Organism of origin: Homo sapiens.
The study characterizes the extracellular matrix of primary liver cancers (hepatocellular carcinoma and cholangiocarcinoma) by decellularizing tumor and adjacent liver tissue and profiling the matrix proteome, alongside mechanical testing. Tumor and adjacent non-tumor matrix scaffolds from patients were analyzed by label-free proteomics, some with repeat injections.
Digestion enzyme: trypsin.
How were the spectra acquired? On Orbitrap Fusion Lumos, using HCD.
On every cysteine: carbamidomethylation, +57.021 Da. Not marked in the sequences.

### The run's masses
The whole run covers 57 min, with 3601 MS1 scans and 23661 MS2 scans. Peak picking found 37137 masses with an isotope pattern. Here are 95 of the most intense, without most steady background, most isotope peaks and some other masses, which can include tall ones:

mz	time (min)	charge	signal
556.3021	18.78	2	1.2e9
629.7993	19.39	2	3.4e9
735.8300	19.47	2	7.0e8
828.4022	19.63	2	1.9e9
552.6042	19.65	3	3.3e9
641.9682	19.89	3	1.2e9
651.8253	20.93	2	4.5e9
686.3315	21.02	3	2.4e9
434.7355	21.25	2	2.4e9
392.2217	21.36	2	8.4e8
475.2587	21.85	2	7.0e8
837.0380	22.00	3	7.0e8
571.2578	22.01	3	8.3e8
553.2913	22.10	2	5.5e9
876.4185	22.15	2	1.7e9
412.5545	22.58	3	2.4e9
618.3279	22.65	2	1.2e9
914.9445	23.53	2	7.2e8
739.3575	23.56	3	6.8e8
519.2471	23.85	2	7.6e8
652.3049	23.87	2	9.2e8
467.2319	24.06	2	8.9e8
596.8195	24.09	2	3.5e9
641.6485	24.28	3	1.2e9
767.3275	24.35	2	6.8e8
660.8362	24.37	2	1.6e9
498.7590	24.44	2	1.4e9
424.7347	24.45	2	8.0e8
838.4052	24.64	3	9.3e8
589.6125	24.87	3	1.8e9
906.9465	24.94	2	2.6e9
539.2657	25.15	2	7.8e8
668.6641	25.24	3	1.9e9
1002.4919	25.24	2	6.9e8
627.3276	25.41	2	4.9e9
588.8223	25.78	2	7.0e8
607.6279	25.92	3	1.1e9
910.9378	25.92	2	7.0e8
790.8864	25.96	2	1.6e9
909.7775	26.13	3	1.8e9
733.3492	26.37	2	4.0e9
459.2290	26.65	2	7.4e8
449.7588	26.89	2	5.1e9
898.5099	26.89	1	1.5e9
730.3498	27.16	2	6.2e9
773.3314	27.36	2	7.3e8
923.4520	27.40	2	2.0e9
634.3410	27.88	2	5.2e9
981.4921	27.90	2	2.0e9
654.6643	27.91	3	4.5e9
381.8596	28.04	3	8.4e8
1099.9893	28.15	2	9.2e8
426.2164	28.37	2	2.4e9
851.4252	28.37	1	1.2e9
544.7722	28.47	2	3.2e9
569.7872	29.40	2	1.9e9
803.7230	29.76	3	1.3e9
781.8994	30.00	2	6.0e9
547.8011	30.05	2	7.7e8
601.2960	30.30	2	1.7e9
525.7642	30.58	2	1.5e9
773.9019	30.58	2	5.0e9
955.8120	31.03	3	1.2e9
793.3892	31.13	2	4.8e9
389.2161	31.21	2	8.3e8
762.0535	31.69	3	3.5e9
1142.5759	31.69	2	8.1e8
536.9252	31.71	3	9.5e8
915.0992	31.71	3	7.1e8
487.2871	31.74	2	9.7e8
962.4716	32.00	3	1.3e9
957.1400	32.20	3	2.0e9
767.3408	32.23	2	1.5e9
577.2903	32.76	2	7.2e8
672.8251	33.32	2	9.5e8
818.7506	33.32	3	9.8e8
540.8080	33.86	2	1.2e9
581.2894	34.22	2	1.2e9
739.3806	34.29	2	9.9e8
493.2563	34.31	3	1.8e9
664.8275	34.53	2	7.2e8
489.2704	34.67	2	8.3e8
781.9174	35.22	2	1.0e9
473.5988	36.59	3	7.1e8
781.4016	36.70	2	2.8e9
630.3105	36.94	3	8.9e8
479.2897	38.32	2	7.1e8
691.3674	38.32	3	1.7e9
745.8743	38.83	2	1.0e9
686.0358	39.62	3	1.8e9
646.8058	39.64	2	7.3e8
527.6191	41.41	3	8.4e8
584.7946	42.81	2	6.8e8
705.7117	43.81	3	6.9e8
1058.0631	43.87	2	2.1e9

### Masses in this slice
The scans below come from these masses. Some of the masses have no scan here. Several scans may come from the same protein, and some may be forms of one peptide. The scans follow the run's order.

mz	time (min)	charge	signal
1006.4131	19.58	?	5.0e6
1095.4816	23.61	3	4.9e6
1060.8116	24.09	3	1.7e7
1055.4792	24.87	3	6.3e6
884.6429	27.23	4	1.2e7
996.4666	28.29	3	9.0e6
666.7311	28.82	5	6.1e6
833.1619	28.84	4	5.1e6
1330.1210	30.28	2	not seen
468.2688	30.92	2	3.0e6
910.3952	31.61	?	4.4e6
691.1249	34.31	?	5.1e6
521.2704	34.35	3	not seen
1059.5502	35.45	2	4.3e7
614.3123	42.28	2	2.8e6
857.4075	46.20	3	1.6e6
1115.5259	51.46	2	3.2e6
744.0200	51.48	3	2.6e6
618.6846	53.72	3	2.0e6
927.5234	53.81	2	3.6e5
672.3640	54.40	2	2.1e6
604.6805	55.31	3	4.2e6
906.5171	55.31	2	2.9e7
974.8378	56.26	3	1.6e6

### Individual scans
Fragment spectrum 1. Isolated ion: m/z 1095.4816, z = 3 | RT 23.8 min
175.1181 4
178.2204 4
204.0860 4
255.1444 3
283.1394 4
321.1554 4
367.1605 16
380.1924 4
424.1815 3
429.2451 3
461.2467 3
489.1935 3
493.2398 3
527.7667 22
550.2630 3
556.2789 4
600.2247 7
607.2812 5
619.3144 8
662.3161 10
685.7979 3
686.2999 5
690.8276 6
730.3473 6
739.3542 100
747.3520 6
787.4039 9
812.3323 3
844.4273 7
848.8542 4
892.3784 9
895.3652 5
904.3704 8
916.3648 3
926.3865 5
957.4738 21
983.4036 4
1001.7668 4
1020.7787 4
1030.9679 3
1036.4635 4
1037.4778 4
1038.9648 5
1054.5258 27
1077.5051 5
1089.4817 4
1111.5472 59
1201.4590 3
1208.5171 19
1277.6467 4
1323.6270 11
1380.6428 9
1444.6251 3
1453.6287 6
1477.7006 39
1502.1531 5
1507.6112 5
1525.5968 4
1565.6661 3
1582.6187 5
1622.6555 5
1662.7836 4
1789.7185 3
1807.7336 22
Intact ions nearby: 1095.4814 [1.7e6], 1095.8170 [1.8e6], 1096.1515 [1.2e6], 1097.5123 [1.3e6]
Call: no reliable match

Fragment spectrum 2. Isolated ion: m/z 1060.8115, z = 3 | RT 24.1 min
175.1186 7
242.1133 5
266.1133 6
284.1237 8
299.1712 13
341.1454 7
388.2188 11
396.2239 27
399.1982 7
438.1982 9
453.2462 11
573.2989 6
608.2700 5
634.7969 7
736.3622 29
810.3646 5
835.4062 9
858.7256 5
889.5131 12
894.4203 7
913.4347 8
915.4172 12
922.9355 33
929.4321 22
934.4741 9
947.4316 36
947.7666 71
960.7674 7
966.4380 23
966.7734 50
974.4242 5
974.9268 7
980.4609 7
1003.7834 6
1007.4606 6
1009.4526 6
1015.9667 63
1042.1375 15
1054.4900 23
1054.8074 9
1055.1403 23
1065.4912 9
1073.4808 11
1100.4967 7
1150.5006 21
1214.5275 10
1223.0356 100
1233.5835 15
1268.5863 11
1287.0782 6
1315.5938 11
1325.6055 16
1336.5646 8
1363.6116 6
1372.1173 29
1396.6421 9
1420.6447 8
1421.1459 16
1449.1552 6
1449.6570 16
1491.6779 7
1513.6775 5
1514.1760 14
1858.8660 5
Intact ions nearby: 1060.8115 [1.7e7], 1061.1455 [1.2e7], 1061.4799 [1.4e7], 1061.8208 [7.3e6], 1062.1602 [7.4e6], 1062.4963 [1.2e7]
Call: GPEGPP(ox)GKP(ox)GEDGEP(ox)GRNGNP(ox)GEVGFAGSP(ox)GAR
Assignment confidence: 40%
Close rivals: something unlisted (prob. 60%)
Protein: Collagen alpha-2(V) chain (COL5A2, P05997), if the peptide is right
Peak assignments:
mz,ion
175.1186,y1
835.4062,y9
934.4741,y10
1233.5835,y13
922.9355,y19²⁺
1015.9667,y21²⁺
1073.4808,y22²⁺
1223.0356,y25²⁺
1287.0782,y26²⁺
1315.5938,y27²⁺
1372.1173,y28²⁺
1420.6447,y29²⁺
1449.1552,y30²⁺
966.4380,y30³⁺
1513.6775,y31²⁺
1009.4526,y31³⁺
284.1237,b3
341.1454,b4
438.1982,b5
608.2700,b7
736.3622,b8
1150.5006,b12
1336.5646,b14
974.4242,b20²⁺
399.1982,y4-NH3
1007.4606,y21-NH3²⁺
1214.5275,y25-NH3²⁺
1363.6116,y28-NH3²⁺
266.1133,b3-H2O
1054.8074,precursor-H2O³⁺
1055.1403,precursor-NH3³⁺
242.1133,int P(ox)GA
299.1712,int P(ox)GK
396.2239,int PP(ox)GK
966.7734,y30³⁺ iso1
974.9268,b20²⁺ iso1
1421.1459,y29²⁺ iso1
1449.6570,y30²⁺ iso1
1514.1760,y31²⁺ iso1

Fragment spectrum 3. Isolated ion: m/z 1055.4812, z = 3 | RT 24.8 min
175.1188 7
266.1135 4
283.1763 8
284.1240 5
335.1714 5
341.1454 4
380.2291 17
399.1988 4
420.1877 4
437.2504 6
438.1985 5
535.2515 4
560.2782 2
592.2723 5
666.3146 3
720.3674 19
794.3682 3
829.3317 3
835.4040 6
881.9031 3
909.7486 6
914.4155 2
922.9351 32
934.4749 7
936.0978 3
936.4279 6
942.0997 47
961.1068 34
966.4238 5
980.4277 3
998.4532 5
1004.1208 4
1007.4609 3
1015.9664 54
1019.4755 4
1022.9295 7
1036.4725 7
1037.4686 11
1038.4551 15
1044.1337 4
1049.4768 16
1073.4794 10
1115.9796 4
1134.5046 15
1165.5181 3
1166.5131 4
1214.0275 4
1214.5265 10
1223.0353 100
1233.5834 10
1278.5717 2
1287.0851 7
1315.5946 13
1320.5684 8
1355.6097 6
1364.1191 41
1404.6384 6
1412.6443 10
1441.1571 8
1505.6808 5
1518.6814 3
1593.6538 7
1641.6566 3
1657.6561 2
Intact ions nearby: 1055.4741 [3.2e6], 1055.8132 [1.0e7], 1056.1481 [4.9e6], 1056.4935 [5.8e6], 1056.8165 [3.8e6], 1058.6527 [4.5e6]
Call: GPEGPPGKP(ox)GEDGEP(ox)GRNGNP(ox)GEVGFAGSP(ox)GAR
Assignment confidence: 75%
Close rivals: something unlisted (prob. 25%)
Protein: Collagen alpha-2(V) chain (COL5A2, P05997), if the peptide is right
Peak assignments:
mz,ion
175.1188,y1
560.2782,y6
835.4040,y9
934.4749,y10
1233.5834,y13
1404.6384,y15
1518.6814,y16
922.9351,y19²⁺
1015.9664,y21²⁺
1073.4794,y22²⁺
1166.5131,y24²⁺
1223.0353,y25²⁺
1287.0851,y26²⁺
1315.5946,y27²⁺
1364.1191,y28²⁺
1412.6443,y29²⁺
1441.1571,y30²⁺
961.1068,y30³⁺
1505.6808,y31²⁺
1004.1208,y31³⁺
1036.4725,y32³⁺
284.1240,b3
341.1454,b4
438.1985,b5
535.2515,b6
592.2723,b7
720.3674,b8
1019.4755,b11
1134.5046,b12
1320.5684,b14
966.4238,b20²⁺
1115.9796,b23²⁺
1165.5181,b24²⁺
399.1988,y4-NH3
914.4155,y19-NH3²⁺
1007.4609,y21-NH3²⁺
1214.0275,y25-H2O²⁺
1214.5265,y25-NH3²⁺
1278.5717,y26-NH3²⁺
1355.6097,y28-NH3²⁺
266.1135,b3-H2O
420.1877,b5-H2O
1049.4768,precursor-H2O³⁺
283.1763,int PGK
380.2291,int PPGK

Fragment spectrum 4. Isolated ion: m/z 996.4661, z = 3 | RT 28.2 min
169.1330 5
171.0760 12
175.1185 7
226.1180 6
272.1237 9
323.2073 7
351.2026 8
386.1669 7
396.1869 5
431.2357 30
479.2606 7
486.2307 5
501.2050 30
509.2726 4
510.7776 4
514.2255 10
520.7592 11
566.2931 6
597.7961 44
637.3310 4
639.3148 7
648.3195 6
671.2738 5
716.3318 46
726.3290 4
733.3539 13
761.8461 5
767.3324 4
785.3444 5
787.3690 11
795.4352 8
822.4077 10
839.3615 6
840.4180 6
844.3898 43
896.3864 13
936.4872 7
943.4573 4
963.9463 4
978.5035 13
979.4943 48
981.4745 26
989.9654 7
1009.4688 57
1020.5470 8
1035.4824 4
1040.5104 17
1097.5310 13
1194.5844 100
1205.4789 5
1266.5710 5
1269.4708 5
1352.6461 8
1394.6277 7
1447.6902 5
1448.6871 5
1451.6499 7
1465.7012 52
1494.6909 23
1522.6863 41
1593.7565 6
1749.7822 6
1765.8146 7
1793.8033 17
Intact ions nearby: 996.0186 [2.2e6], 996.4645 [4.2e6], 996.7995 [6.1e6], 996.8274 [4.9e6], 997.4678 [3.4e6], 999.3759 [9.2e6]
Call: GDRGDP(ox)GPAGLP(ox)GSQGAP(ox)GTPGPVGAP(ox)GDAGQR
Assignment confidence: 70%
Close rivals: something unlisted (prob. 30%)
Protein: Collagen alpha-2(V) chain (COL5A2, P05997), if the peptide is right
Peak assignments:
mz,ion
175.1185,y1
431.2357,y4
716.3318,y7
787.3690,y8
844.3898,y9
943.4573,y10
1040.5104,y11
520.7592,y11²⁺
1097.5310,y12
1194.5844,y13
597.7961,y13²⁺
648.3195,y14²⁺
1352.6461,y15
1465.7012,y16
733.3539,y16²⁺
1593.7565,y18
989.9654,y22²⁺
501.2050,b5
671.2738,b7
839.3615,b9
896.3864,b10
1009.4688,b11
1266.5710,b14
1394.6277,b15
1451.6499,b16
726.3290,b16²⁺
1522.6863,b17
761.8461,b17²⁺
1793.8033,b20
639.3148,y14-H2O²⁺
1447.6902,y16-H2O
1448.6871,y16-NH3
981.4745,a11
1494.6909,a17
1765.8146,a20
171.0760,int P(ox)G
226.1180,int GPA
272.1237,int P(ox)GT
351.2026,int PGPV
386.1669,int P(ox)GSQ
396.1869,int P(ox)GPAG
479.2606,int PGPVGA
509.2726,int P(ox)GPAGL
514.2255,int P(ox)GSQGA

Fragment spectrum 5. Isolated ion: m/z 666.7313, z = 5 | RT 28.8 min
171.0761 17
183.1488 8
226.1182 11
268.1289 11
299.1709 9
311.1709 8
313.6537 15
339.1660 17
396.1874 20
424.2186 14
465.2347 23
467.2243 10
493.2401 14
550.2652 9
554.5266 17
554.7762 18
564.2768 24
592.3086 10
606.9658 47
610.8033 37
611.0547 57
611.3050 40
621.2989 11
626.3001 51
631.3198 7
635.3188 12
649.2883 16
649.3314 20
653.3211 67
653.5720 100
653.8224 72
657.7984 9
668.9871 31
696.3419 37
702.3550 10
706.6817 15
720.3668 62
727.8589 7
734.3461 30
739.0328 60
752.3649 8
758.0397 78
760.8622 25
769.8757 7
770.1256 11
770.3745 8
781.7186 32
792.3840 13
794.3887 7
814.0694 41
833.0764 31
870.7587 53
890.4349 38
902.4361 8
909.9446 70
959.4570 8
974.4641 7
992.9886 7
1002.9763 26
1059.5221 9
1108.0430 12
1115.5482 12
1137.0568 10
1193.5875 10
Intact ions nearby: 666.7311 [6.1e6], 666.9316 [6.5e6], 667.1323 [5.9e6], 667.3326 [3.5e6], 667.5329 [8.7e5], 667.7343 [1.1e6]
Call: VGPP(ox)GPAGAP(ox)GPAGPLGEP(ox)GKEGP(ox)PGLRGDP(ox)GSHGR
Assignment confidence: 35%
Close rivals: something unlisted (prob. 65%)
Protein: Collagen alpha-2(V) chain (COL5A2, P05997), if the peptide is right
Peak assignments:
mz,ion
626.3001,y6
313.6537,y6²⁺
611.3050,y12²⁺
696.3419,y14²⁺
760.8622,y15²⁺
909.9446,y18²⁺
606.9658,y18³⁺
974.4641,y19²⁺
1002.9763,y20²⁺
668.9871,y20³⁺
1059.5221,y21²⁺
706.6817,y21³⁺
1108.0430,y22²⁺
739.0328,y22³⁺
758.0397,y23³⁺
781.7186,y24³⁺
814.0694,y25³⁺
833.0764,y26³⁺
870.7587,y27³⁺
424.2186,b5
592.3086,b7
649.3314,b8
720.3668,b9
890.4349,b11
1115.5482,b14
631.3198,b8-H2O
702.3550,b9-H2O
171.0761,int P(ox)G
226.1182,int GPA
268.1289,int GPP(ox)
299.1709,int P(ox)GK
339.1660,int P(ox)GPA
396.1874,int P(ox)GPAG
467.2243,int P(ox)GPAGA
493.2401,int PP(ox)GPAG

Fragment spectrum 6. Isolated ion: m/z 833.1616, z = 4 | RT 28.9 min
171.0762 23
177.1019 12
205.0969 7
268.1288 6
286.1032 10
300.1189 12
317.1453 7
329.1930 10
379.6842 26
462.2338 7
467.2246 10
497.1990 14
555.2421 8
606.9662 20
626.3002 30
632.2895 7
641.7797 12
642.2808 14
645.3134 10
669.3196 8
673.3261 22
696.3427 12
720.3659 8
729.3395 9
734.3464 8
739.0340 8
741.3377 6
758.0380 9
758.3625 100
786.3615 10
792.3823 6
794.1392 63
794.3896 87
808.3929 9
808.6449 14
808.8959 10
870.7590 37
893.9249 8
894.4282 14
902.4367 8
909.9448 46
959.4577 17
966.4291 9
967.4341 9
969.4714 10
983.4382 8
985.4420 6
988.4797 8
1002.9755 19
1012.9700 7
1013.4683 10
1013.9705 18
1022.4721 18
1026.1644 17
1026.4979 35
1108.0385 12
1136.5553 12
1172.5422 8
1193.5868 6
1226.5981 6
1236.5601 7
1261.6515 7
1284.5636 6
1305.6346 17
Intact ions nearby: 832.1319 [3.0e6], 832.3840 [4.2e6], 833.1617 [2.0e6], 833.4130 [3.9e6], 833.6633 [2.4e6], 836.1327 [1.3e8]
Call: VGPP(ox)GPAGAP(ox)GPAGPLGEP(ox)GKEGP(ox)PGLRGDP(ox)GSHGR
Assignment confidence: 20%
Close rivals: VGP(ox)PGPAGAP(ox)GPAGPLGEP(ox)GKEGPP(ox)GLRGDP(ox)GSHGR (prob. 20%); something unlisted (prob. 60%)
Protein: Collagen alpha-2(V) chain (COL5A2, P05997), if the peptide is right
Peak assignments, assuming the first:
mz,ion
626.3002,y6
696.3427,y14²⁺
909.9448,y18²⁺
606.9662,y18³⁺
1002.9755,y20²⁺
1108.0385,y22²⁺
739.0340,y22³⁺
1136.5553,y23²⁺
758.0380,y23³⁺
1305.6346,y27²⁺
870.7590,y27³⁺
969.4714,y31³⁺
988.4797,y32³⁺
1026.1644,y33³⁺
794.1392,y34⁴⁺
808.3929,y35⁴⁺
720.3659,b9
268.1288,int GPP(ox)
286.1032,int GDP(ox)
300.1189,int GEP(ox)
467.2246,int P(ox)GPAGA
794.3896,y34⁴⁺ iso1
808.6449,y35⁴⁺ iso1
808.8959,y35⁴⁺ iso2
1026.4979,y33³⁺ iso1

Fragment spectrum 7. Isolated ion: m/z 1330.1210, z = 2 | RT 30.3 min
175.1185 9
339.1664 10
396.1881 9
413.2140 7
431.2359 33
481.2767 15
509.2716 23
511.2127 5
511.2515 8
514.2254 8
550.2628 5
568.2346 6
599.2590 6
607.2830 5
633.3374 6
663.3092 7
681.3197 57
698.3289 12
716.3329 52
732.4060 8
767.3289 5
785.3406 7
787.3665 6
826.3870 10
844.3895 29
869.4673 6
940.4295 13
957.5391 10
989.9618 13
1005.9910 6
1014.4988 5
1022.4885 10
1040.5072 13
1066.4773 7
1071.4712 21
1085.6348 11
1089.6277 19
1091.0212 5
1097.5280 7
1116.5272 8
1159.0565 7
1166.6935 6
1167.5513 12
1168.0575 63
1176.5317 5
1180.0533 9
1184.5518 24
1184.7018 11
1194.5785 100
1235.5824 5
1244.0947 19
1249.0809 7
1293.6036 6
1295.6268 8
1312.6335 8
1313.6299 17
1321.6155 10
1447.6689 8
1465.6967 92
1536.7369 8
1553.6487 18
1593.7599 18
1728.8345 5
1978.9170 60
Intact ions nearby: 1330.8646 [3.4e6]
Call: GDP(ox)GPAGLP(ox)GSQGAP(ox)GTPGPVGAP(ox)GDAGQR
Assignment confidence: 70%
Close rivals: something unlisted (prob. 30%)
Protein: Collagen alpha-2(V) chain (COL5A2, P05997), if the peptide is right
Peak assignments:
mz,ion
175.1185,y1
431.2359,y4
716.3329,y7
787.3665,y8
844.3895,y9
1040.5072,y11
1097.5280,y12
1194.5785,y13
1295.6268,y14
1465.6967,y16
1536.7369,y17
1593.7599,y18
1978.9170,y22
989.9618,y22²⁺
1159.0565,y26²⁺
1244.0947,y28²⁺
511.2127,b6
568.2346,b7
681.3197,b8
1066.4773,b12
1022.4885,y11-H2O
1235.5824,y28-NH3²⁺
663.3092,b8-H2O
1176.5317,b14-H2O
1321.6155,precursor-NH3²⁺
339.1664,int P(ox)GPA
396.1881,int P(ox)GPAG
509.2716,int P(ox)GPAGL
514.2254,int P(ox)GSQGA

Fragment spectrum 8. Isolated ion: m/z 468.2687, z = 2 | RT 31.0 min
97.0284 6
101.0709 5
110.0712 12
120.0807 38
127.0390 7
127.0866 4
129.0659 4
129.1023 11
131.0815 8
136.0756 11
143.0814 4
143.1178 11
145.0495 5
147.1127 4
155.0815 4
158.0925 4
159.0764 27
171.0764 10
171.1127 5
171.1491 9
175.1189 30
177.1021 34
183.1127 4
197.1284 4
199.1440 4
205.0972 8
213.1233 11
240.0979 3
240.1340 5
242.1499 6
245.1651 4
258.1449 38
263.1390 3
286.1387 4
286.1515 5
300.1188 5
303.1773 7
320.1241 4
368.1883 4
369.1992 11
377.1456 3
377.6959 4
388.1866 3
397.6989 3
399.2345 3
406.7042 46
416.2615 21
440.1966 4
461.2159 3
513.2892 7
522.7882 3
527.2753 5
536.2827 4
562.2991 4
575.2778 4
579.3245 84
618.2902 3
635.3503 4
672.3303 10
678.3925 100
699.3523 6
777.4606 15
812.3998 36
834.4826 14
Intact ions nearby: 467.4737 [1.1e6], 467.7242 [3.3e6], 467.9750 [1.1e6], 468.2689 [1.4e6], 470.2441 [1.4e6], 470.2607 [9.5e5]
Call: TGVVYLQR
Assignment confidence: 99%
Protein: Fibulin-2 (FBLN2, P98095)
Peak assignments:
mz,ion
175.1189,y1
303.1773,y2
416.2615,y3
579.3245,y4
678.3925,y5
777.4606,y6
834.4826,y7
159.0764,b2
258.1449,b3
158.0925,y1-NH3
286.1515,y2-NH3
399.2345,y3-NH3
562.2991,y4-NH3
240.1340,b3-H2O
131.0815,a2
171.1491,int VV-CO
199.1440,int VV
242.1499,int LQ
263.1390,int VY
101.0709,Imm-Q
136.0756,Imm-Y

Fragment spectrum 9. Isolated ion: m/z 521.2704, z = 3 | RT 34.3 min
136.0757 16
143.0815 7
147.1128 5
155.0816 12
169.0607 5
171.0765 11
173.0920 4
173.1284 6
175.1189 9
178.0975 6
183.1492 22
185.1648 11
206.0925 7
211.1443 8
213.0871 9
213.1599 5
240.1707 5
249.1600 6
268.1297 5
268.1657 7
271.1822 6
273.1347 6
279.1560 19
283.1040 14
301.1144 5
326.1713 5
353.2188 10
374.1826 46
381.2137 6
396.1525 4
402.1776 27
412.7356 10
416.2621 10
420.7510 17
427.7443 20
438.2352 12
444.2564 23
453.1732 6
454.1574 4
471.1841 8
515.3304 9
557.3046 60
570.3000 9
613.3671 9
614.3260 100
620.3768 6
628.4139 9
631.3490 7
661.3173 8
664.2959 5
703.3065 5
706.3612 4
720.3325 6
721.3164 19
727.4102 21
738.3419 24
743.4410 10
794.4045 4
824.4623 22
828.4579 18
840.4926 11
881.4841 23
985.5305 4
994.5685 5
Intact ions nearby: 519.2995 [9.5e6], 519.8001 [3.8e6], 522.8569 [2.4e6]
Call: EGNP(ox)GPLGPIGP(ox)P(ox)GVR
Assignment confidence: 75%
Close rivals: something unlisted (prob. 25%)
Protein: Collagen alpha-2(V) chain (COL5A2, P05997), if the peptide is right
Peak assignments:
mz,ion
175.1189,y1
444.2564,y4
557.3046,y5
279.1560,y5²⁺
614.3260,y6
727.4102,y7
824.4623,y8
412.7356,y8²⁺
881.4841,y9
994.5685,y10
631.3490,y13²⁺
301.1144,b3
471.1841,b5
738.3419,b8
169.0607,b2-H2O
283.1040,b3-H2O
396.1525,b4-H2O
453.1732,b5-H2O
454.1574,b5-NH3
664.2959,b7-NH3
720.3325,b8-H2O
721.3164,b8-NH3
143.0815,int P(ox)G-CO
155.0816,int GP
171.0765,int P(ox)G
183.1492,int PL-CO
211.1443,int PL
268.1297,int P(ox)GP
268.1657,int GPL
381.2137,int P(ox)GPL
438.2352,int P(ox)GPLG

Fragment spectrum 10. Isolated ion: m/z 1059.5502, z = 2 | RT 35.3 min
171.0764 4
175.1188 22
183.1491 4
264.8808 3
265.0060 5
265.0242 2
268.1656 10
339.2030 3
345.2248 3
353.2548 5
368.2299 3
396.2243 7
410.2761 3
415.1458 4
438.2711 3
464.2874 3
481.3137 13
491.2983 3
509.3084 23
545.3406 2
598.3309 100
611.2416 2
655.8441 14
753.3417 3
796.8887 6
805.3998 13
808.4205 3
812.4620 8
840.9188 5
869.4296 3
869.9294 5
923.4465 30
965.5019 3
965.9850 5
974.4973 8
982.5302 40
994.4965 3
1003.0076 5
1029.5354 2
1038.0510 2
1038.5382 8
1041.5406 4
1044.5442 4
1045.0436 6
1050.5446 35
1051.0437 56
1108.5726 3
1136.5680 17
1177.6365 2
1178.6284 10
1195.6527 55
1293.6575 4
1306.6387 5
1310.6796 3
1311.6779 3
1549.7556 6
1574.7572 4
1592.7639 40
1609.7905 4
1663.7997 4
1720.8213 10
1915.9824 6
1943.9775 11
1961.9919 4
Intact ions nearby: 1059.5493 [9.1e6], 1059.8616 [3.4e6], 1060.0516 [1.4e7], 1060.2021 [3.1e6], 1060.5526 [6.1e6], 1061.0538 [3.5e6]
Call: LGPLGAP(ox)GEDGRP(ox)GPP(ox)GSIGIR
Assignment confidence: 65%
Close rivals: something unlisted (prob. 35%)
Protein: Collagen alpha-2(V) chain (COL5A2, P05997), if the peptide is right
Peak assignments:
mz,ion
175.1188,y1
345.2248,y3
545.3406,y5
812.4620,y8
982.5302,y10
1195.6527,y12
598.3309,y12²⁺
1310.6796,y13
655.8441,y13²⁺
1609.7905,y16
805.3998,y16²⁺
840.9188,y17²⁺
869.4296,y18²⁺
974.4973,y20²⁺
1003.0076,y21²⁺
268.1656,b3
438.2711,b5
509.3084,b6
808.4205,b9
923.4465,b10
1136.5680,b12
1306.6387,b14
1943.9775,b21
965.5019,y10-NH3
1177.6365,y12-H2O
1178.6284,y12-NH3
1293.6575,y13-NH3
1592.7639,y16-NH3
796.8887,y16-NH3²⁺
1663.7997,y17-NH3
1720.8213,y18-NH3
965.9850,y20-NH3²⁺
994.4965,y21-NH3²⁺
491.2983,b6-H2O
410.2761,a5
481.3137,a6
1108.5726,a12
1915.9824,a21
1050.5446,precursor-H2O²⁺
1051.0437,precursor-NH3²⁺
171.0764,int P(ox)G
339.2030,int PLGA
415.1458,int P(ox)GED
869.9294,y18²⁺ iso1
1311.6779,y13 iso1

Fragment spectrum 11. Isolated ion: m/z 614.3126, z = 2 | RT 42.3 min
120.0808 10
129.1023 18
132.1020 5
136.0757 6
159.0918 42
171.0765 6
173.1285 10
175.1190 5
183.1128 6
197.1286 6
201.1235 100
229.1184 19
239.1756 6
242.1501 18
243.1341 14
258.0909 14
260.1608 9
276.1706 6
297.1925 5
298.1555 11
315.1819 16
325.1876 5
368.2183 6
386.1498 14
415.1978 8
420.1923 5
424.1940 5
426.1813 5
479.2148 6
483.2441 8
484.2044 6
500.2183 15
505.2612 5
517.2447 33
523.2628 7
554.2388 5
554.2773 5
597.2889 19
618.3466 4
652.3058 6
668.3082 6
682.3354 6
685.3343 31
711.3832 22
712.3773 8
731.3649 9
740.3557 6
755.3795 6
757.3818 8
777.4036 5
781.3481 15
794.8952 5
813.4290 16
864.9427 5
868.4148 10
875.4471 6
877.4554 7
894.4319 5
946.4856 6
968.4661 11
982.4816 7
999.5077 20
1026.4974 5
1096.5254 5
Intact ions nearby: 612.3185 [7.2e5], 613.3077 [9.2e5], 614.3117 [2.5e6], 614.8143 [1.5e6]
Call: DIWKPAPCQI
Assignment confidence: 99%
Protein: Collagen alpha-2(V) chain (COL5A2, P05997)
Peak assignments:
mz,ion
132.1020,y1
260.1608,y2
420.1923,y3
517.2447,y4
685.3343,y6
813.4290,y7
999.5077,y8
229.1184,b2
415.1978,b3
711.3832,b6
968.4661,b8
1096.5254,b9
242.1501,y2-H2O
243.1341,y2-NH3
500.2183,y4-NH3
668.3082,y6-NH3
982.4816,y8-NH3
201.1235,a2
258.0909,int PC
297.1925,int KPA
315.1819,int WK
386.1498,int PCQ
426.1813,int PAPC
554.2388,int PAPCQ
159.0918,Imm-W

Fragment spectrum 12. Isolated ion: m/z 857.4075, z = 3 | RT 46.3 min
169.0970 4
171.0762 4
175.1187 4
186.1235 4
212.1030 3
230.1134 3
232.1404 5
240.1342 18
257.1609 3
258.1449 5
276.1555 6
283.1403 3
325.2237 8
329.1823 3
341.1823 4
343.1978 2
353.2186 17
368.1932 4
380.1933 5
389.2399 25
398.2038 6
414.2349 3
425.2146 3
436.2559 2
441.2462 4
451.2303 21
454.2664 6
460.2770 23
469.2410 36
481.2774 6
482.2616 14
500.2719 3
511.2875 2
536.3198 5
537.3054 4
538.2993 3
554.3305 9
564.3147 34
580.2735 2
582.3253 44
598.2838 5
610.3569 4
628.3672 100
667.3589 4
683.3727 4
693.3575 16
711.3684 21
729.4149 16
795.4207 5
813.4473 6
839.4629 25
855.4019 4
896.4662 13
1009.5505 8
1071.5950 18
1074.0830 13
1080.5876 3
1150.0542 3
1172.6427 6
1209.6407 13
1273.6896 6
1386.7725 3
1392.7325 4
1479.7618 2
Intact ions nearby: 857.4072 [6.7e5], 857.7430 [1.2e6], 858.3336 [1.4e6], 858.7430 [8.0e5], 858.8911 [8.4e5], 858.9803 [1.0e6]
Call: GSQFAYGDHQSPNTAITQMTFLR
Assignment confidence: 90%
Protein: Collagen alpha-2(V) chain (COL5A2, P05997)
Peak assignments:
mz,ion
175.1187,y1
536.3198,y4
667.3589,y5
795.4207,y6
896.4662,y7
1009.5505,y8
1080.5876,y9
1392.7325,y12
1479.7618,y13

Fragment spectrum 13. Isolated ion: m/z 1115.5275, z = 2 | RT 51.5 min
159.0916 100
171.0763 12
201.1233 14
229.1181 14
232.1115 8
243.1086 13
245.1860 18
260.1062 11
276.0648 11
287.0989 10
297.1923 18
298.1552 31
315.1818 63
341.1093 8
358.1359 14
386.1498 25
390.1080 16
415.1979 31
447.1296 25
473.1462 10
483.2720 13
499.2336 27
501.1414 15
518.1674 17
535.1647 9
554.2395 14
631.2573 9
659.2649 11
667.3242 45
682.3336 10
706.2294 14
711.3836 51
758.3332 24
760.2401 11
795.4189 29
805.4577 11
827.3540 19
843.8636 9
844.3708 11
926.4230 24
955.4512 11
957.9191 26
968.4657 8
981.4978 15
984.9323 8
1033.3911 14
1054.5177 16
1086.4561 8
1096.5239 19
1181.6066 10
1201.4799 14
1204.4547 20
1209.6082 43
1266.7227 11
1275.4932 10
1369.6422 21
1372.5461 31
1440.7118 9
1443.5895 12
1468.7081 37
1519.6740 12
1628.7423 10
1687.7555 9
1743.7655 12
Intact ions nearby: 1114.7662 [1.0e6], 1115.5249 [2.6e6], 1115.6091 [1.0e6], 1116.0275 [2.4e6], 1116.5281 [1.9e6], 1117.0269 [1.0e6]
Against scan 11, the neutral mass is about 1002.43 Da heavier. Recurring here: scan 11's b2, b3, b6, b8 and b9. Shifted by that mass: scan 11's y4 to 1519.6740 (y13 here), y6 to 1687.7555 (y15 here).
Call: DIWKPAPCQICVCDNGAIL
Assignment confidence: 99%
Protein: Collagen alpha-2(V) chain (COL5A2, P05997)
Peak assignments:
mz,ion
245.1860,y2
1519.6740,y13
1687.7555,y15
229.1181,b2
415.1979,b3
711.3836,b6
968.4657,b8
1096.5239,b9
1209.6082,b10
1369.6422,b11
1468.7081,b12
1628.7423,b13
1743.7655,b14
957.9191,b16²⁺
984.9323,b17-NH3²⁺
201.1233,a2
1181.6066,a10
1440.7118,a12
243.1086,int NGA
287.0989,int DNG
297.1923,int KPA
358.1359,int DNGA
386.1498,int PCQ
390.1080,int CDN
447.1296,int CDNG
483.2720,int WKPA
499.2336,int PCQI
535.1647,int CVCD
554.2395,int PAPCQ
659.2649,int PCQIC
667.3242,int PAPCQI
758.3332,int PCQICV
159.0916,Imm-W

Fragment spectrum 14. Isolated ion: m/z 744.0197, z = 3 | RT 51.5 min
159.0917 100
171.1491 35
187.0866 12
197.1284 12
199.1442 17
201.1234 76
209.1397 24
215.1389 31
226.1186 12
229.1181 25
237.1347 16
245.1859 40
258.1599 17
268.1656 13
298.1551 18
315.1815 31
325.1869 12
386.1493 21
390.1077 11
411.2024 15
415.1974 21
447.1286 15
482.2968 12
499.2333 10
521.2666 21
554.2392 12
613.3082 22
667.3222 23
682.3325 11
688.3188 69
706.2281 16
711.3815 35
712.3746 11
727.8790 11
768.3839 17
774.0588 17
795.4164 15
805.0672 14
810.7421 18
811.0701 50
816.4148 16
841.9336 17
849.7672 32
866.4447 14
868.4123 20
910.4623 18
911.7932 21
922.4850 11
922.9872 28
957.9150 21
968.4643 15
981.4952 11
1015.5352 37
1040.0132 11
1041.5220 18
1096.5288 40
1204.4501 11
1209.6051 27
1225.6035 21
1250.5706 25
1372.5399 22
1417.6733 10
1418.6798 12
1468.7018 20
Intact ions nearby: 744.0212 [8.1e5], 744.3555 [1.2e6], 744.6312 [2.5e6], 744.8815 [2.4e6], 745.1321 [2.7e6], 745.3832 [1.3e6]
The same neutral mass as scan 13, in a different charge state and at about the same time. Recurring here: scan 13's b3, b6, b8, b9, b10, b12, b16²⁺ and y2.
Call: DIWKPAPCQICVCDNGAIL
Assignment confidence: 99%
Protein: Collagen alpha-2(V) chain (COL5A2, P05997)
Peak assignments:
mz,ion
245.1859,y2
229.1181,b2
415.1974,b3
711.3815,b6
968.4643,b8
1096.5288,b9
1209.6051,b10
1468.7018,b12
957.9150,b16²⁺
201.1234,a2
386.1493,int PCQ
390.1077,int CDN
447.1286,int CDNG
499.2333,int PCQI
554.2392,int PAPCQ
667.3222,int PAPCQI
159.0917,Imm-W

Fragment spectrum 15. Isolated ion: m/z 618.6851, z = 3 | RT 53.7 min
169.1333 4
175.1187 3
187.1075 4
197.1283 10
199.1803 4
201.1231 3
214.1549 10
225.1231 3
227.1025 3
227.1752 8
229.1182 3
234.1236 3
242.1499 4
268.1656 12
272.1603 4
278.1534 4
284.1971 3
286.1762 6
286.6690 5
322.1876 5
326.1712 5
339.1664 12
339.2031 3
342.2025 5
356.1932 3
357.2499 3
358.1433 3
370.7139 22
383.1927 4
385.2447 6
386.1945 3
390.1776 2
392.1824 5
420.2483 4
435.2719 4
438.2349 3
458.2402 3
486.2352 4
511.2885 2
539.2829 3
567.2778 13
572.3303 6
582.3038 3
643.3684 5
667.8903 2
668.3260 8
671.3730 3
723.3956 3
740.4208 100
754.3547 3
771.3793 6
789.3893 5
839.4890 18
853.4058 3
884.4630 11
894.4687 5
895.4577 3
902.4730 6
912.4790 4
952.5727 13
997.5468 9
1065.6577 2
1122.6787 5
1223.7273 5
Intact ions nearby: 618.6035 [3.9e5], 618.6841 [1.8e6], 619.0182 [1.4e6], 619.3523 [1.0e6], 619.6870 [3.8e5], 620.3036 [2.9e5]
Call: QLNFQTGLLVPAHIFR
Assignment confidence: 99%
Protein: Fibulin-2 (FBLN2, P98095)
Peak assignments:
mz,ion
175.1187,y1
322.1876,y2
435.2719,y3
572.3303,y4
286.6690,y4²⁺
643.3684,y5
740.4208,y6
370.7139,y6²⁺
839.4890,y7
420.2483,y7²⁺
952.5727,y8
1065.6577,y9
1122.6787,y10
1223.7273,y11
242.1499,b2
356.1932,b3
789.3893,b7
902.4730,b8
278.1534,y4-NH3²⁺
723.3956,y6-NH3
225.1231,b2-NH3
339.1664,b3-NH3
486.2352,b4-NH3
771.3793,b7-H2O
884.4630,b8-H2O
997.5468,b9-H2O
214.1549,a2
169.1333,int VP-CO
197.1283,int VP
199.1803,int LL-CO
227.1752,int LL
268.1656,int VPA
272.1603,int TGL
284.1971,int GLL
385.2447,int TGLL
390.1776,int NFQ

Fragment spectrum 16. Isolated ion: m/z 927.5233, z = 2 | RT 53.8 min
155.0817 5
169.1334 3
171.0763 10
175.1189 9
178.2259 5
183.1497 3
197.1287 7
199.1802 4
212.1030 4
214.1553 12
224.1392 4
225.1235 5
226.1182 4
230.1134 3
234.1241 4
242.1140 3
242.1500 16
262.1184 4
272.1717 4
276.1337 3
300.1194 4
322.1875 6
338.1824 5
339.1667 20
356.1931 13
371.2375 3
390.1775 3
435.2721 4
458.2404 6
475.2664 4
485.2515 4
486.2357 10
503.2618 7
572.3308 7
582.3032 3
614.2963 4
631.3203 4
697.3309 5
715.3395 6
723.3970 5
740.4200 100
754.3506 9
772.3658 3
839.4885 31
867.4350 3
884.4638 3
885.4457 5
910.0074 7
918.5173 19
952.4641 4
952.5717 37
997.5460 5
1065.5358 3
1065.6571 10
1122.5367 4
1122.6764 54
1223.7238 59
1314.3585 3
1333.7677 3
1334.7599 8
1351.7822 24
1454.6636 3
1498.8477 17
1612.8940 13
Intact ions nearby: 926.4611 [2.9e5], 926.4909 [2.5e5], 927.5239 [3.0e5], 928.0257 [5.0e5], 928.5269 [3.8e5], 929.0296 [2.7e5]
The same neutral mass as scan 15, in a different charge state and at about the same time. Recurring here: that scan's y3, y4, y6, y7, y8, y9, y10 and y11.
Call: QLNFQTGLLVPAHIFR
Assignment confidence: 99%
Protein: Fibulin-2 (FBLN2, P98095)
Peak assignments:
mz,ion
175.1189,y1
322.1875,y2
435.2721,y3
572.3308,y4
740.4200,y6
839.4885,y7
952.5717,y8
1065.6571,y9
1122.6764,y10
1223.7238,y11
1351.7822,y12
1498.8477,y13
1612.8940,y14
242.1500,b2
356.1931,b3
503.2618,b4
631.3203,b5
723.3970,y6-NH3
1333.7677,y12-H2O
1334.7599,y12-NH3
224.1392,b2-H2O
225.1235,b2-NH3
338.1824,b3-H2O
339.1667,b3-NH3
485.2515,b4-H2O
486.2357,b4-NH3
614.2963,b5-NH3
715.3395,b6-NH3
772.3658,b7-NH3
884.4638,b8-H2O
885.4457,b8-NH3
997.5460,b9-H2O
214.1553,a2
475.2664,a4
918.5173,precursor-H2O²⁺
169.1334,int VP-CO
197.1287,int VP
212.1030,int QT-H2O
230.1134,int QT
234.1241,int NF-CO
262.1184,int NF
276.1337,int FQ
390.1775,int NFQ

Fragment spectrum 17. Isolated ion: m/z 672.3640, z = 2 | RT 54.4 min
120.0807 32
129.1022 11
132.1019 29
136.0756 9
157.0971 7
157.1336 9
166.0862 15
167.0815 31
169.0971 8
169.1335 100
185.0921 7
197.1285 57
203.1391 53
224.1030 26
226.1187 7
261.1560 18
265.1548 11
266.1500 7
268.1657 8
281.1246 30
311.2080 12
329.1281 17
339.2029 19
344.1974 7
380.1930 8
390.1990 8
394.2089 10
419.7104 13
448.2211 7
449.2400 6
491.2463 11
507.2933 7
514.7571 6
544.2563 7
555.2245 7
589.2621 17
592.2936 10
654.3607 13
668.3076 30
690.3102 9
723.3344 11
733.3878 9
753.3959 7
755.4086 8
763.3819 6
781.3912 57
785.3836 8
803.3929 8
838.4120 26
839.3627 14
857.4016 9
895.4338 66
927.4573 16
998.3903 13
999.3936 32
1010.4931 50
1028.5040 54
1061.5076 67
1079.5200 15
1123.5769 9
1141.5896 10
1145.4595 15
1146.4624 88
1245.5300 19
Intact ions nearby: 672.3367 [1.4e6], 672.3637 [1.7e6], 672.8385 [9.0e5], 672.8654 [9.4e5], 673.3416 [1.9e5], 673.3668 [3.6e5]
Call: IGPAPAFTGDTIAL
Assignment confidence: 99%
Protein: Fibulin-2 (FBLN2, P98095)
Peak assignments:
mz,ion
132.1019,y1
203.1391,y2
268.1657,b3
339.2029,b4
507.2933,b6
654.3607,b7
755.4086,b8
927.4573,b10
1028.5040,b11
1141.5896,b12
1010.4931,b11-H2O
1123.5769,b12-H2O
311.2080,a4
226.1187,int GPA
266.1500,int PAP
589.2621,int PAFTGD
120.0807,Imm-F

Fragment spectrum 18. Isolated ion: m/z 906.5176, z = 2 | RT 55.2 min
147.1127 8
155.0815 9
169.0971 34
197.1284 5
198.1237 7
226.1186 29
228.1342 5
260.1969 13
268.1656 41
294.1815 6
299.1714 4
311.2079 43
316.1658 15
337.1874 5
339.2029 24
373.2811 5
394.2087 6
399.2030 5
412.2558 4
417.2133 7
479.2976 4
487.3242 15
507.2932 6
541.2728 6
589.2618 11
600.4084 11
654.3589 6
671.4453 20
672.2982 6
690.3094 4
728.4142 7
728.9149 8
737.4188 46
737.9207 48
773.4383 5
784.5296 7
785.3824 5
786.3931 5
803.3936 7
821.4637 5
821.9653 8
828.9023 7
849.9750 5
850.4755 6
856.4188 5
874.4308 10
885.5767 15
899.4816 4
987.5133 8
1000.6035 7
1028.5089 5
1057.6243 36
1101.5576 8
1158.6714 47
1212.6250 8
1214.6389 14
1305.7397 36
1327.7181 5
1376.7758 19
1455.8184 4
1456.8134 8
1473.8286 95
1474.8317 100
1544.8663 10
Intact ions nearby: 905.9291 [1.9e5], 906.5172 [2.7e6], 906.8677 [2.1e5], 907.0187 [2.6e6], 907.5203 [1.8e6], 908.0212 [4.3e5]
Against scan 17, this peptide measures about 468.31 Da heavier. Shared peaks include that scan's b3, b4, b6, b7 and b11. Shifted by that mass: scan 17's y1 to 600.4084 (y5 here), y2 to 671.4453 (y6 here).
Call: IGPAPAFTGDTIALNIIK
Assignment confidence: 99%
Protein: Fibulin-2 (FBLN2, P98095)
Peak assignments:
mz,ion
147.1127,y1
260.1969,y2
373.2811,y3
487.3242,y4
600.4084,y5
671.4453,y6
784.5296,y7
885.5767,y8
1000.6035,y9
1057.6243,y10
1158.6714,y11
1305.7397,y12
1376.7758,y13
1473.8286,y14
737.4188,y14²⁺
1544.8663,y15
821.4637,y16²⁺
849.9750,y17²⁺
268.1656,b3
339.2029,b4
507.2932,b6
654.3589,b7
1028.5089,b11
1212.6250,b13
1455.8184,y14-H2O
1456.8134,y14-NH3
728.4142,y14-H2O²⁺
311.2079,a4
479.2976,a6
155.0815,int GP
169.0971,int PA
226.1186,int GPA
228.1342,int LN
299.1714,int ALN
316.1658,int PAF
337.1874,int PAPA
412.2558,int IALN
417.2133,int PAFT
589.2618,int PAFTGD
728.9149,y14-H2O²⁺ iso1
737.9207,y14²⁺ iso1
821.9653,y16²⁺ iso1
850.4755,y17²⁺ iso1
1474.8317,y14 iso1

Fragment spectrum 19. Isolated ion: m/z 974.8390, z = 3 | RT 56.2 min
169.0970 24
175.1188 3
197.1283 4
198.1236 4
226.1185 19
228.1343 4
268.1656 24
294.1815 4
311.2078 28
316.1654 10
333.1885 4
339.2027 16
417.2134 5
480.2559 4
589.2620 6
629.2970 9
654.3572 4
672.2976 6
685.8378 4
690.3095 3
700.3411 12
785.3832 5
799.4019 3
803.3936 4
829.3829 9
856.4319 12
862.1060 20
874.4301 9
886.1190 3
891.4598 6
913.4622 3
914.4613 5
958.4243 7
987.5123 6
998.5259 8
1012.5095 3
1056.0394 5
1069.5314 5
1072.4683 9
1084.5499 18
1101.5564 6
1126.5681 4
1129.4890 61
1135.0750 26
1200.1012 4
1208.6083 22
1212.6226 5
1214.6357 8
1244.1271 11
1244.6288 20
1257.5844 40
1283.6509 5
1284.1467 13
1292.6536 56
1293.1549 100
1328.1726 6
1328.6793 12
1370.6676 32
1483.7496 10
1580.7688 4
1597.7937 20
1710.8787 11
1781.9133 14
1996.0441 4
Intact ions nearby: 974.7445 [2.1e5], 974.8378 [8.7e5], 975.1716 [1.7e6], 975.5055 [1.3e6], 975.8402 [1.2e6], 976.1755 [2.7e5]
Compared with scan 18, this peptide measures about 1110.47 Da heavier. Recurring here: scan 18's b3, b4, b7 and b13. Moved by the same mass: scan 18's y1 to 1257.5844 (y11 here), y2 to 1370.6676 (y12 here), y3 to 1483.7496 (y13 here), y4 to 1597.7937 (y14 here), y5 to 1710.8787 (y15 here).
Call: IGPAPAFTGDTIALNIIKGNEEGYFGTR
Assignment confidence: 99%
Protein: Fibulin-2 (FBLN2, P98095)
Peak assignments:
mz,ion
175.1188,y1
333.1885,y3
480.2559,y4
700.3411,y6
829.3829,y7
958.4243,y8
1072.4683,y9
1129.4890,y10
1257.5844,y11
629.2970,y11²⁺
1370.6676,y12
685.8378,y12²⁺
1483.7496,y13
1597.7937,y14
799.4019,y14²⁺
1710.8787,y15
1781.9133,y16
891.4598,y16²⁺
1996.0441,y18
998.5259,y18²⁺
1056.0394,y19²⁺
1084.5499,y20²⁺
1135.0750,y21²⁺
1208.6083,y22²⁺
1244.1271,y23²⁺
1292.6536,y24²⁺
1328.1726,y25²⁺
268.1656,b3
339.2027,b4
654.3572,b7
1212.6226,b13
1580.7688,y14-NH3
1126.5681,y21-NH3²⁺
1200.1012,y22-NH3²⁺
1283.6509,y24-H2O²⁺
1284.1467,y24-NH3²⁺
311.2078,a4
169.0970,int PA
226.1185,int GPA
228.1343,int LN
316.1654,int PAF
417.2134,int PAFT
589.2620,int PAFTGD
1244.6288,y23²⁺ iso1
1293.1549,y24²⁺ iso1
1328.6793,y25²⁺ iso1

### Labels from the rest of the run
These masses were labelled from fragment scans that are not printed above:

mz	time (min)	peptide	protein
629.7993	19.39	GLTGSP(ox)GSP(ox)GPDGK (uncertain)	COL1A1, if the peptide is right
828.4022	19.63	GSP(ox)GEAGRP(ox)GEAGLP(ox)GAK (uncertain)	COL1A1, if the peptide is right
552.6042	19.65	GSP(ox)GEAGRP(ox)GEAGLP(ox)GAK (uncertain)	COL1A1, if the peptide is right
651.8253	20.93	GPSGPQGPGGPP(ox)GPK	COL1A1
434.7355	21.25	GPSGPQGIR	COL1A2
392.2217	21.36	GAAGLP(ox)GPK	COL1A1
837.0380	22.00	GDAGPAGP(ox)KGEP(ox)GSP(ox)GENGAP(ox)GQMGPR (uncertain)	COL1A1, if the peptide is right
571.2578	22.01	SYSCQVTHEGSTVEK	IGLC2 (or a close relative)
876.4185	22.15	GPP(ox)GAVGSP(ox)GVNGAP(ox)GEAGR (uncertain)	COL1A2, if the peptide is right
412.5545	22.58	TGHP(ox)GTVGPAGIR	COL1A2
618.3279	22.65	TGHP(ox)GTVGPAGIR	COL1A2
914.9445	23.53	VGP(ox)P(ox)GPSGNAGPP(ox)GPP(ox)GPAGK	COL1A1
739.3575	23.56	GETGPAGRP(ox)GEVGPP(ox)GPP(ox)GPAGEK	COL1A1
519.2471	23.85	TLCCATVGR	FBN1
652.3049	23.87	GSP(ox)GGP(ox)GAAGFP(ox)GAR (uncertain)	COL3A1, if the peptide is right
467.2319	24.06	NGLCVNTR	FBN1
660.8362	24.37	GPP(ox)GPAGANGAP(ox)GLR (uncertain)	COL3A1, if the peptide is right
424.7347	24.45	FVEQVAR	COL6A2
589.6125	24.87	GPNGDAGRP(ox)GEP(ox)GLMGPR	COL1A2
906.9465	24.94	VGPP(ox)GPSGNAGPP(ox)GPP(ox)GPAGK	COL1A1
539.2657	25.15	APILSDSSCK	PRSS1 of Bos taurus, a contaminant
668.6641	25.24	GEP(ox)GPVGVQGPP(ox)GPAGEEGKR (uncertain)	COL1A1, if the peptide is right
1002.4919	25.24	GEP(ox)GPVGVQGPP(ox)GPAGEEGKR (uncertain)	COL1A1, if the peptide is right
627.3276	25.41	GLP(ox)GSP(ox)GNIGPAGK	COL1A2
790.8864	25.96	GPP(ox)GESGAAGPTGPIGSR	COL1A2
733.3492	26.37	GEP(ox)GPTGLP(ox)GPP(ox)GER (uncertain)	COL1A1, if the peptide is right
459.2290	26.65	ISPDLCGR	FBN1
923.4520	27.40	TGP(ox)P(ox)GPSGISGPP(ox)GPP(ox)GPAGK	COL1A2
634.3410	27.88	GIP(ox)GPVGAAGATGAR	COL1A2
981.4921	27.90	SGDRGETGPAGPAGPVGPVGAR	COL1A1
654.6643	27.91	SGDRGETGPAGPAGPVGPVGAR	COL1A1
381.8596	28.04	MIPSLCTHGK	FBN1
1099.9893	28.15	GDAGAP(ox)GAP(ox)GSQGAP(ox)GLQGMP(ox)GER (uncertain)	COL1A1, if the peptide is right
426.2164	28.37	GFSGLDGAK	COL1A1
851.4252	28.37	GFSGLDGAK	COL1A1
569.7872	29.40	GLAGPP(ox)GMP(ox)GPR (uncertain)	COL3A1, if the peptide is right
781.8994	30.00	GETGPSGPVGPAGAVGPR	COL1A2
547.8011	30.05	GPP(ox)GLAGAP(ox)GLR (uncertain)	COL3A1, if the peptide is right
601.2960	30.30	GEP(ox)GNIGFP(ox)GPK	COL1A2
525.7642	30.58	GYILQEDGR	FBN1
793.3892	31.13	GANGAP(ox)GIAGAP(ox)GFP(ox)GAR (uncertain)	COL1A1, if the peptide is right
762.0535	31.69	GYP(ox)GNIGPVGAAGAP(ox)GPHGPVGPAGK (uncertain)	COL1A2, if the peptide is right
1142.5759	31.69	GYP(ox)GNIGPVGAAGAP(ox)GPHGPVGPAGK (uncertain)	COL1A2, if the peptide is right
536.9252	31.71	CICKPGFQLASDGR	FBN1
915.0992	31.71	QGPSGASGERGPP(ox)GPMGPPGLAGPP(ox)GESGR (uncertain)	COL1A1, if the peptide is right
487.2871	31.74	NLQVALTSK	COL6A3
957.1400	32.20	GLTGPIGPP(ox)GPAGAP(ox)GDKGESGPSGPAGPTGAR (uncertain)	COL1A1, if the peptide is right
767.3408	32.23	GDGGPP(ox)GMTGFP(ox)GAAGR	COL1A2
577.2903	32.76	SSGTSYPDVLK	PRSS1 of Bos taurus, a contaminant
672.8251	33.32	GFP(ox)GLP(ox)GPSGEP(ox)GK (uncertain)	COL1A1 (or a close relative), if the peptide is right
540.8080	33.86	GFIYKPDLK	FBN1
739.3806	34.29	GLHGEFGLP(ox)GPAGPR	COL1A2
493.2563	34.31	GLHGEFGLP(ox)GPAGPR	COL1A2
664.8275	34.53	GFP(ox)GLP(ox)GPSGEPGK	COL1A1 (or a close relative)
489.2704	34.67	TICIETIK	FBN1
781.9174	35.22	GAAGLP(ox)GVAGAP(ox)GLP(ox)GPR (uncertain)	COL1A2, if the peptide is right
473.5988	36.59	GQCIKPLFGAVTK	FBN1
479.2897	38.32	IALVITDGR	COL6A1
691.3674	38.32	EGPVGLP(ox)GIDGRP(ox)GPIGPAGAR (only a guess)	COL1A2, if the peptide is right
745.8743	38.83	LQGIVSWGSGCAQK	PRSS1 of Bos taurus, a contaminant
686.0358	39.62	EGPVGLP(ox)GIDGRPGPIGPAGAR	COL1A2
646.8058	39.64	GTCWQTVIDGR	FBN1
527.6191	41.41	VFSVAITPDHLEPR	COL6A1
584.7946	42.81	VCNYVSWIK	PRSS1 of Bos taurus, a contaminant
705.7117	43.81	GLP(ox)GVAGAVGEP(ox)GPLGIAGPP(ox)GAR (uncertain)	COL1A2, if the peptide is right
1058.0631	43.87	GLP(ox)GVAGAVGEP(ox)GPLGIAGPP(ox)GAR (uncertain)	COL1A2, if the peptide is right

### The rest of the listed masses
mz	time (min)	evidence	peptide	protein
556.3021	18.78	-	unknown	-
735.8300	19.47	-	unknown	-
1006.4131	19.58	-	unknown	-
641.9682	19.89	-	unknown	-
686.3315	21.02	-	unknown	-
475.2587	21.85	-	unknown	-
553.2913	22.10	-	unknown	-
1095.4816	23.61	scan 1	unknown	-
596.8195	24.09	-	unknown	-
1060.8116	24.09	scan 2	GPEGPP(ox)GKP(ox)GEDGEP(ox)GRNGNP(ox)GEVGFAGSP(ox)GAR (only a guess)	COL5A2, if the peptide is right
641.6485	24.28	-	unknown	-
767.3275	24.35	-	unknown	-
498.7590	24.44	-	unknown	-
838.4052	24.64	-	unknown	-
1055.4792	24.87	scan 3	GPEGPPGKP(ox)GEDGEP(ox)GRNGNP(ox)GEVGFAGSP(ox)GAR (uncertain)	COL5A2, if the peptide is right
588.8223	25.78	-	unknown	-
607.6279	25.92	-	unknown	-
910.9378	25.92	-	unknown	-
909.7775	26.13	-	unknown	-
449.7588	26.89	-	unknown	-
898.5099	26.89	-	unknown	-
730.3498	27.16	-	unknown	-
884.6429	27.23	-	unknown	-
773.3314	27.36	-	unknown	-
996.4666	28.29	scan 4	GDRGDP(ox)GPAGLP(ox)GSQGAP(ox)GTPGPVGAP(ox)GDAGQR (uncertain)	COL5A2, if the peptide is right
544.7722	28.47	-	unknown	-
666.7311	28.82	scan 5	VGPP(ox)GPAGAP(ox)GPAGPLGEP(ox)GKEGP(ox)PGLRGDP(ox)GSHGR (only a guess)	COL5A2, if the peptide is right
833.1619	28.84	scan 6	VGPP(ox)GPAGAP(ox)GPAGPLGEP(ox)GKEGP(ox)PGLRGDP(ox)GSHGR (only a guess)	COL5A2, if the peptide is right
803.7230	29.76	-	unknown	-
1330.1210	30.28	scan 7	GDP(ox)GPAGLP(ox)GSQGAP(ox)GTPGPVGAP(ox)GDAGQR (uncertain)	COL5A2, if the peptide is right
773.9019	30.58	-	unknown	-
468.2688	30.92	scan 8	TGVVYLQR	FBLN2
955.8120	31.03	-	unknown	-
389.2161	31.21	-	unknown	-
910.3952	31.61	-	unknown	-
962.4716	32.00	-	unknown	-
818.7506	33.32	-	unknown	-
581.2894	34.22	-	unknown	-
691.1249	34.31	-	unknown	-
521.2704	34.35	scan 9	EGNP(ox)GPLGPIGP(ox)P(ox)GVR (uncertain)	COL5A2, if the peptide is right
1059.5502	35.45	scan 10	LGPLGAP(ox)GEDGRP(ox)GPP(ox)GSIGIR (uncertain)	COL5A2, if the peptide is right
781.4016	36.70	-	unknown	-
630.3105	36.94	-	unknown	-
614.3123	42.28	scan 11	DIWKPAPCQI	COL5A2
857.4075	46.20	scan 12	GSQFAYGDHQSPNTAITQMTFLR	COL5A2
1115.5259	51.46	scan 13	DIWKPAPCQICVCDNGAIL	COL5A2
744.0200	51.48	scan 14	DIWKPAPCQICVCDNGAIL	COL5A2
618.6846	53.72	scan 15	QLNFQTGLLVPAHIFR	FBLN2
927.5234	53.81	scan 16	QLNFQTGLLVPAHIFR	FBLN2
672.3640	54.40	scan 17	IGPAPAFTGDTIAL	FBLN2
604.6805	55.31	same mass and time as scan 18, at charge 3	IGPAPAFTGDTIALNIIK	FBLN2
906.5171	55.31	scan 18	IGPAPAFTGDTIALNIIK	FBLN2
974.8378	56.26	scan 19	IGPAPAFTGDTIALNIIKGNEEGYFGTR	FBLN2

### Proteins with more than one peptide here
- Scans 8, 15, 16, 17, 18 and 19: 5 peptides of Fibulin-2 (FBLN2, P98095). These scans cover residues 1090-1133 and 1139-1146 of its 1184 residues.
- Scans 11, 12, 13 and 14: 3 peptides of Collagen alpha-2(V) chain (COL5A2, P05997). These scans cover residues 52-70 and 1369-1391 of its 1499 residues. Scans 2, 3, 4, 5, 6, 7, 9 and 10 may belong here too.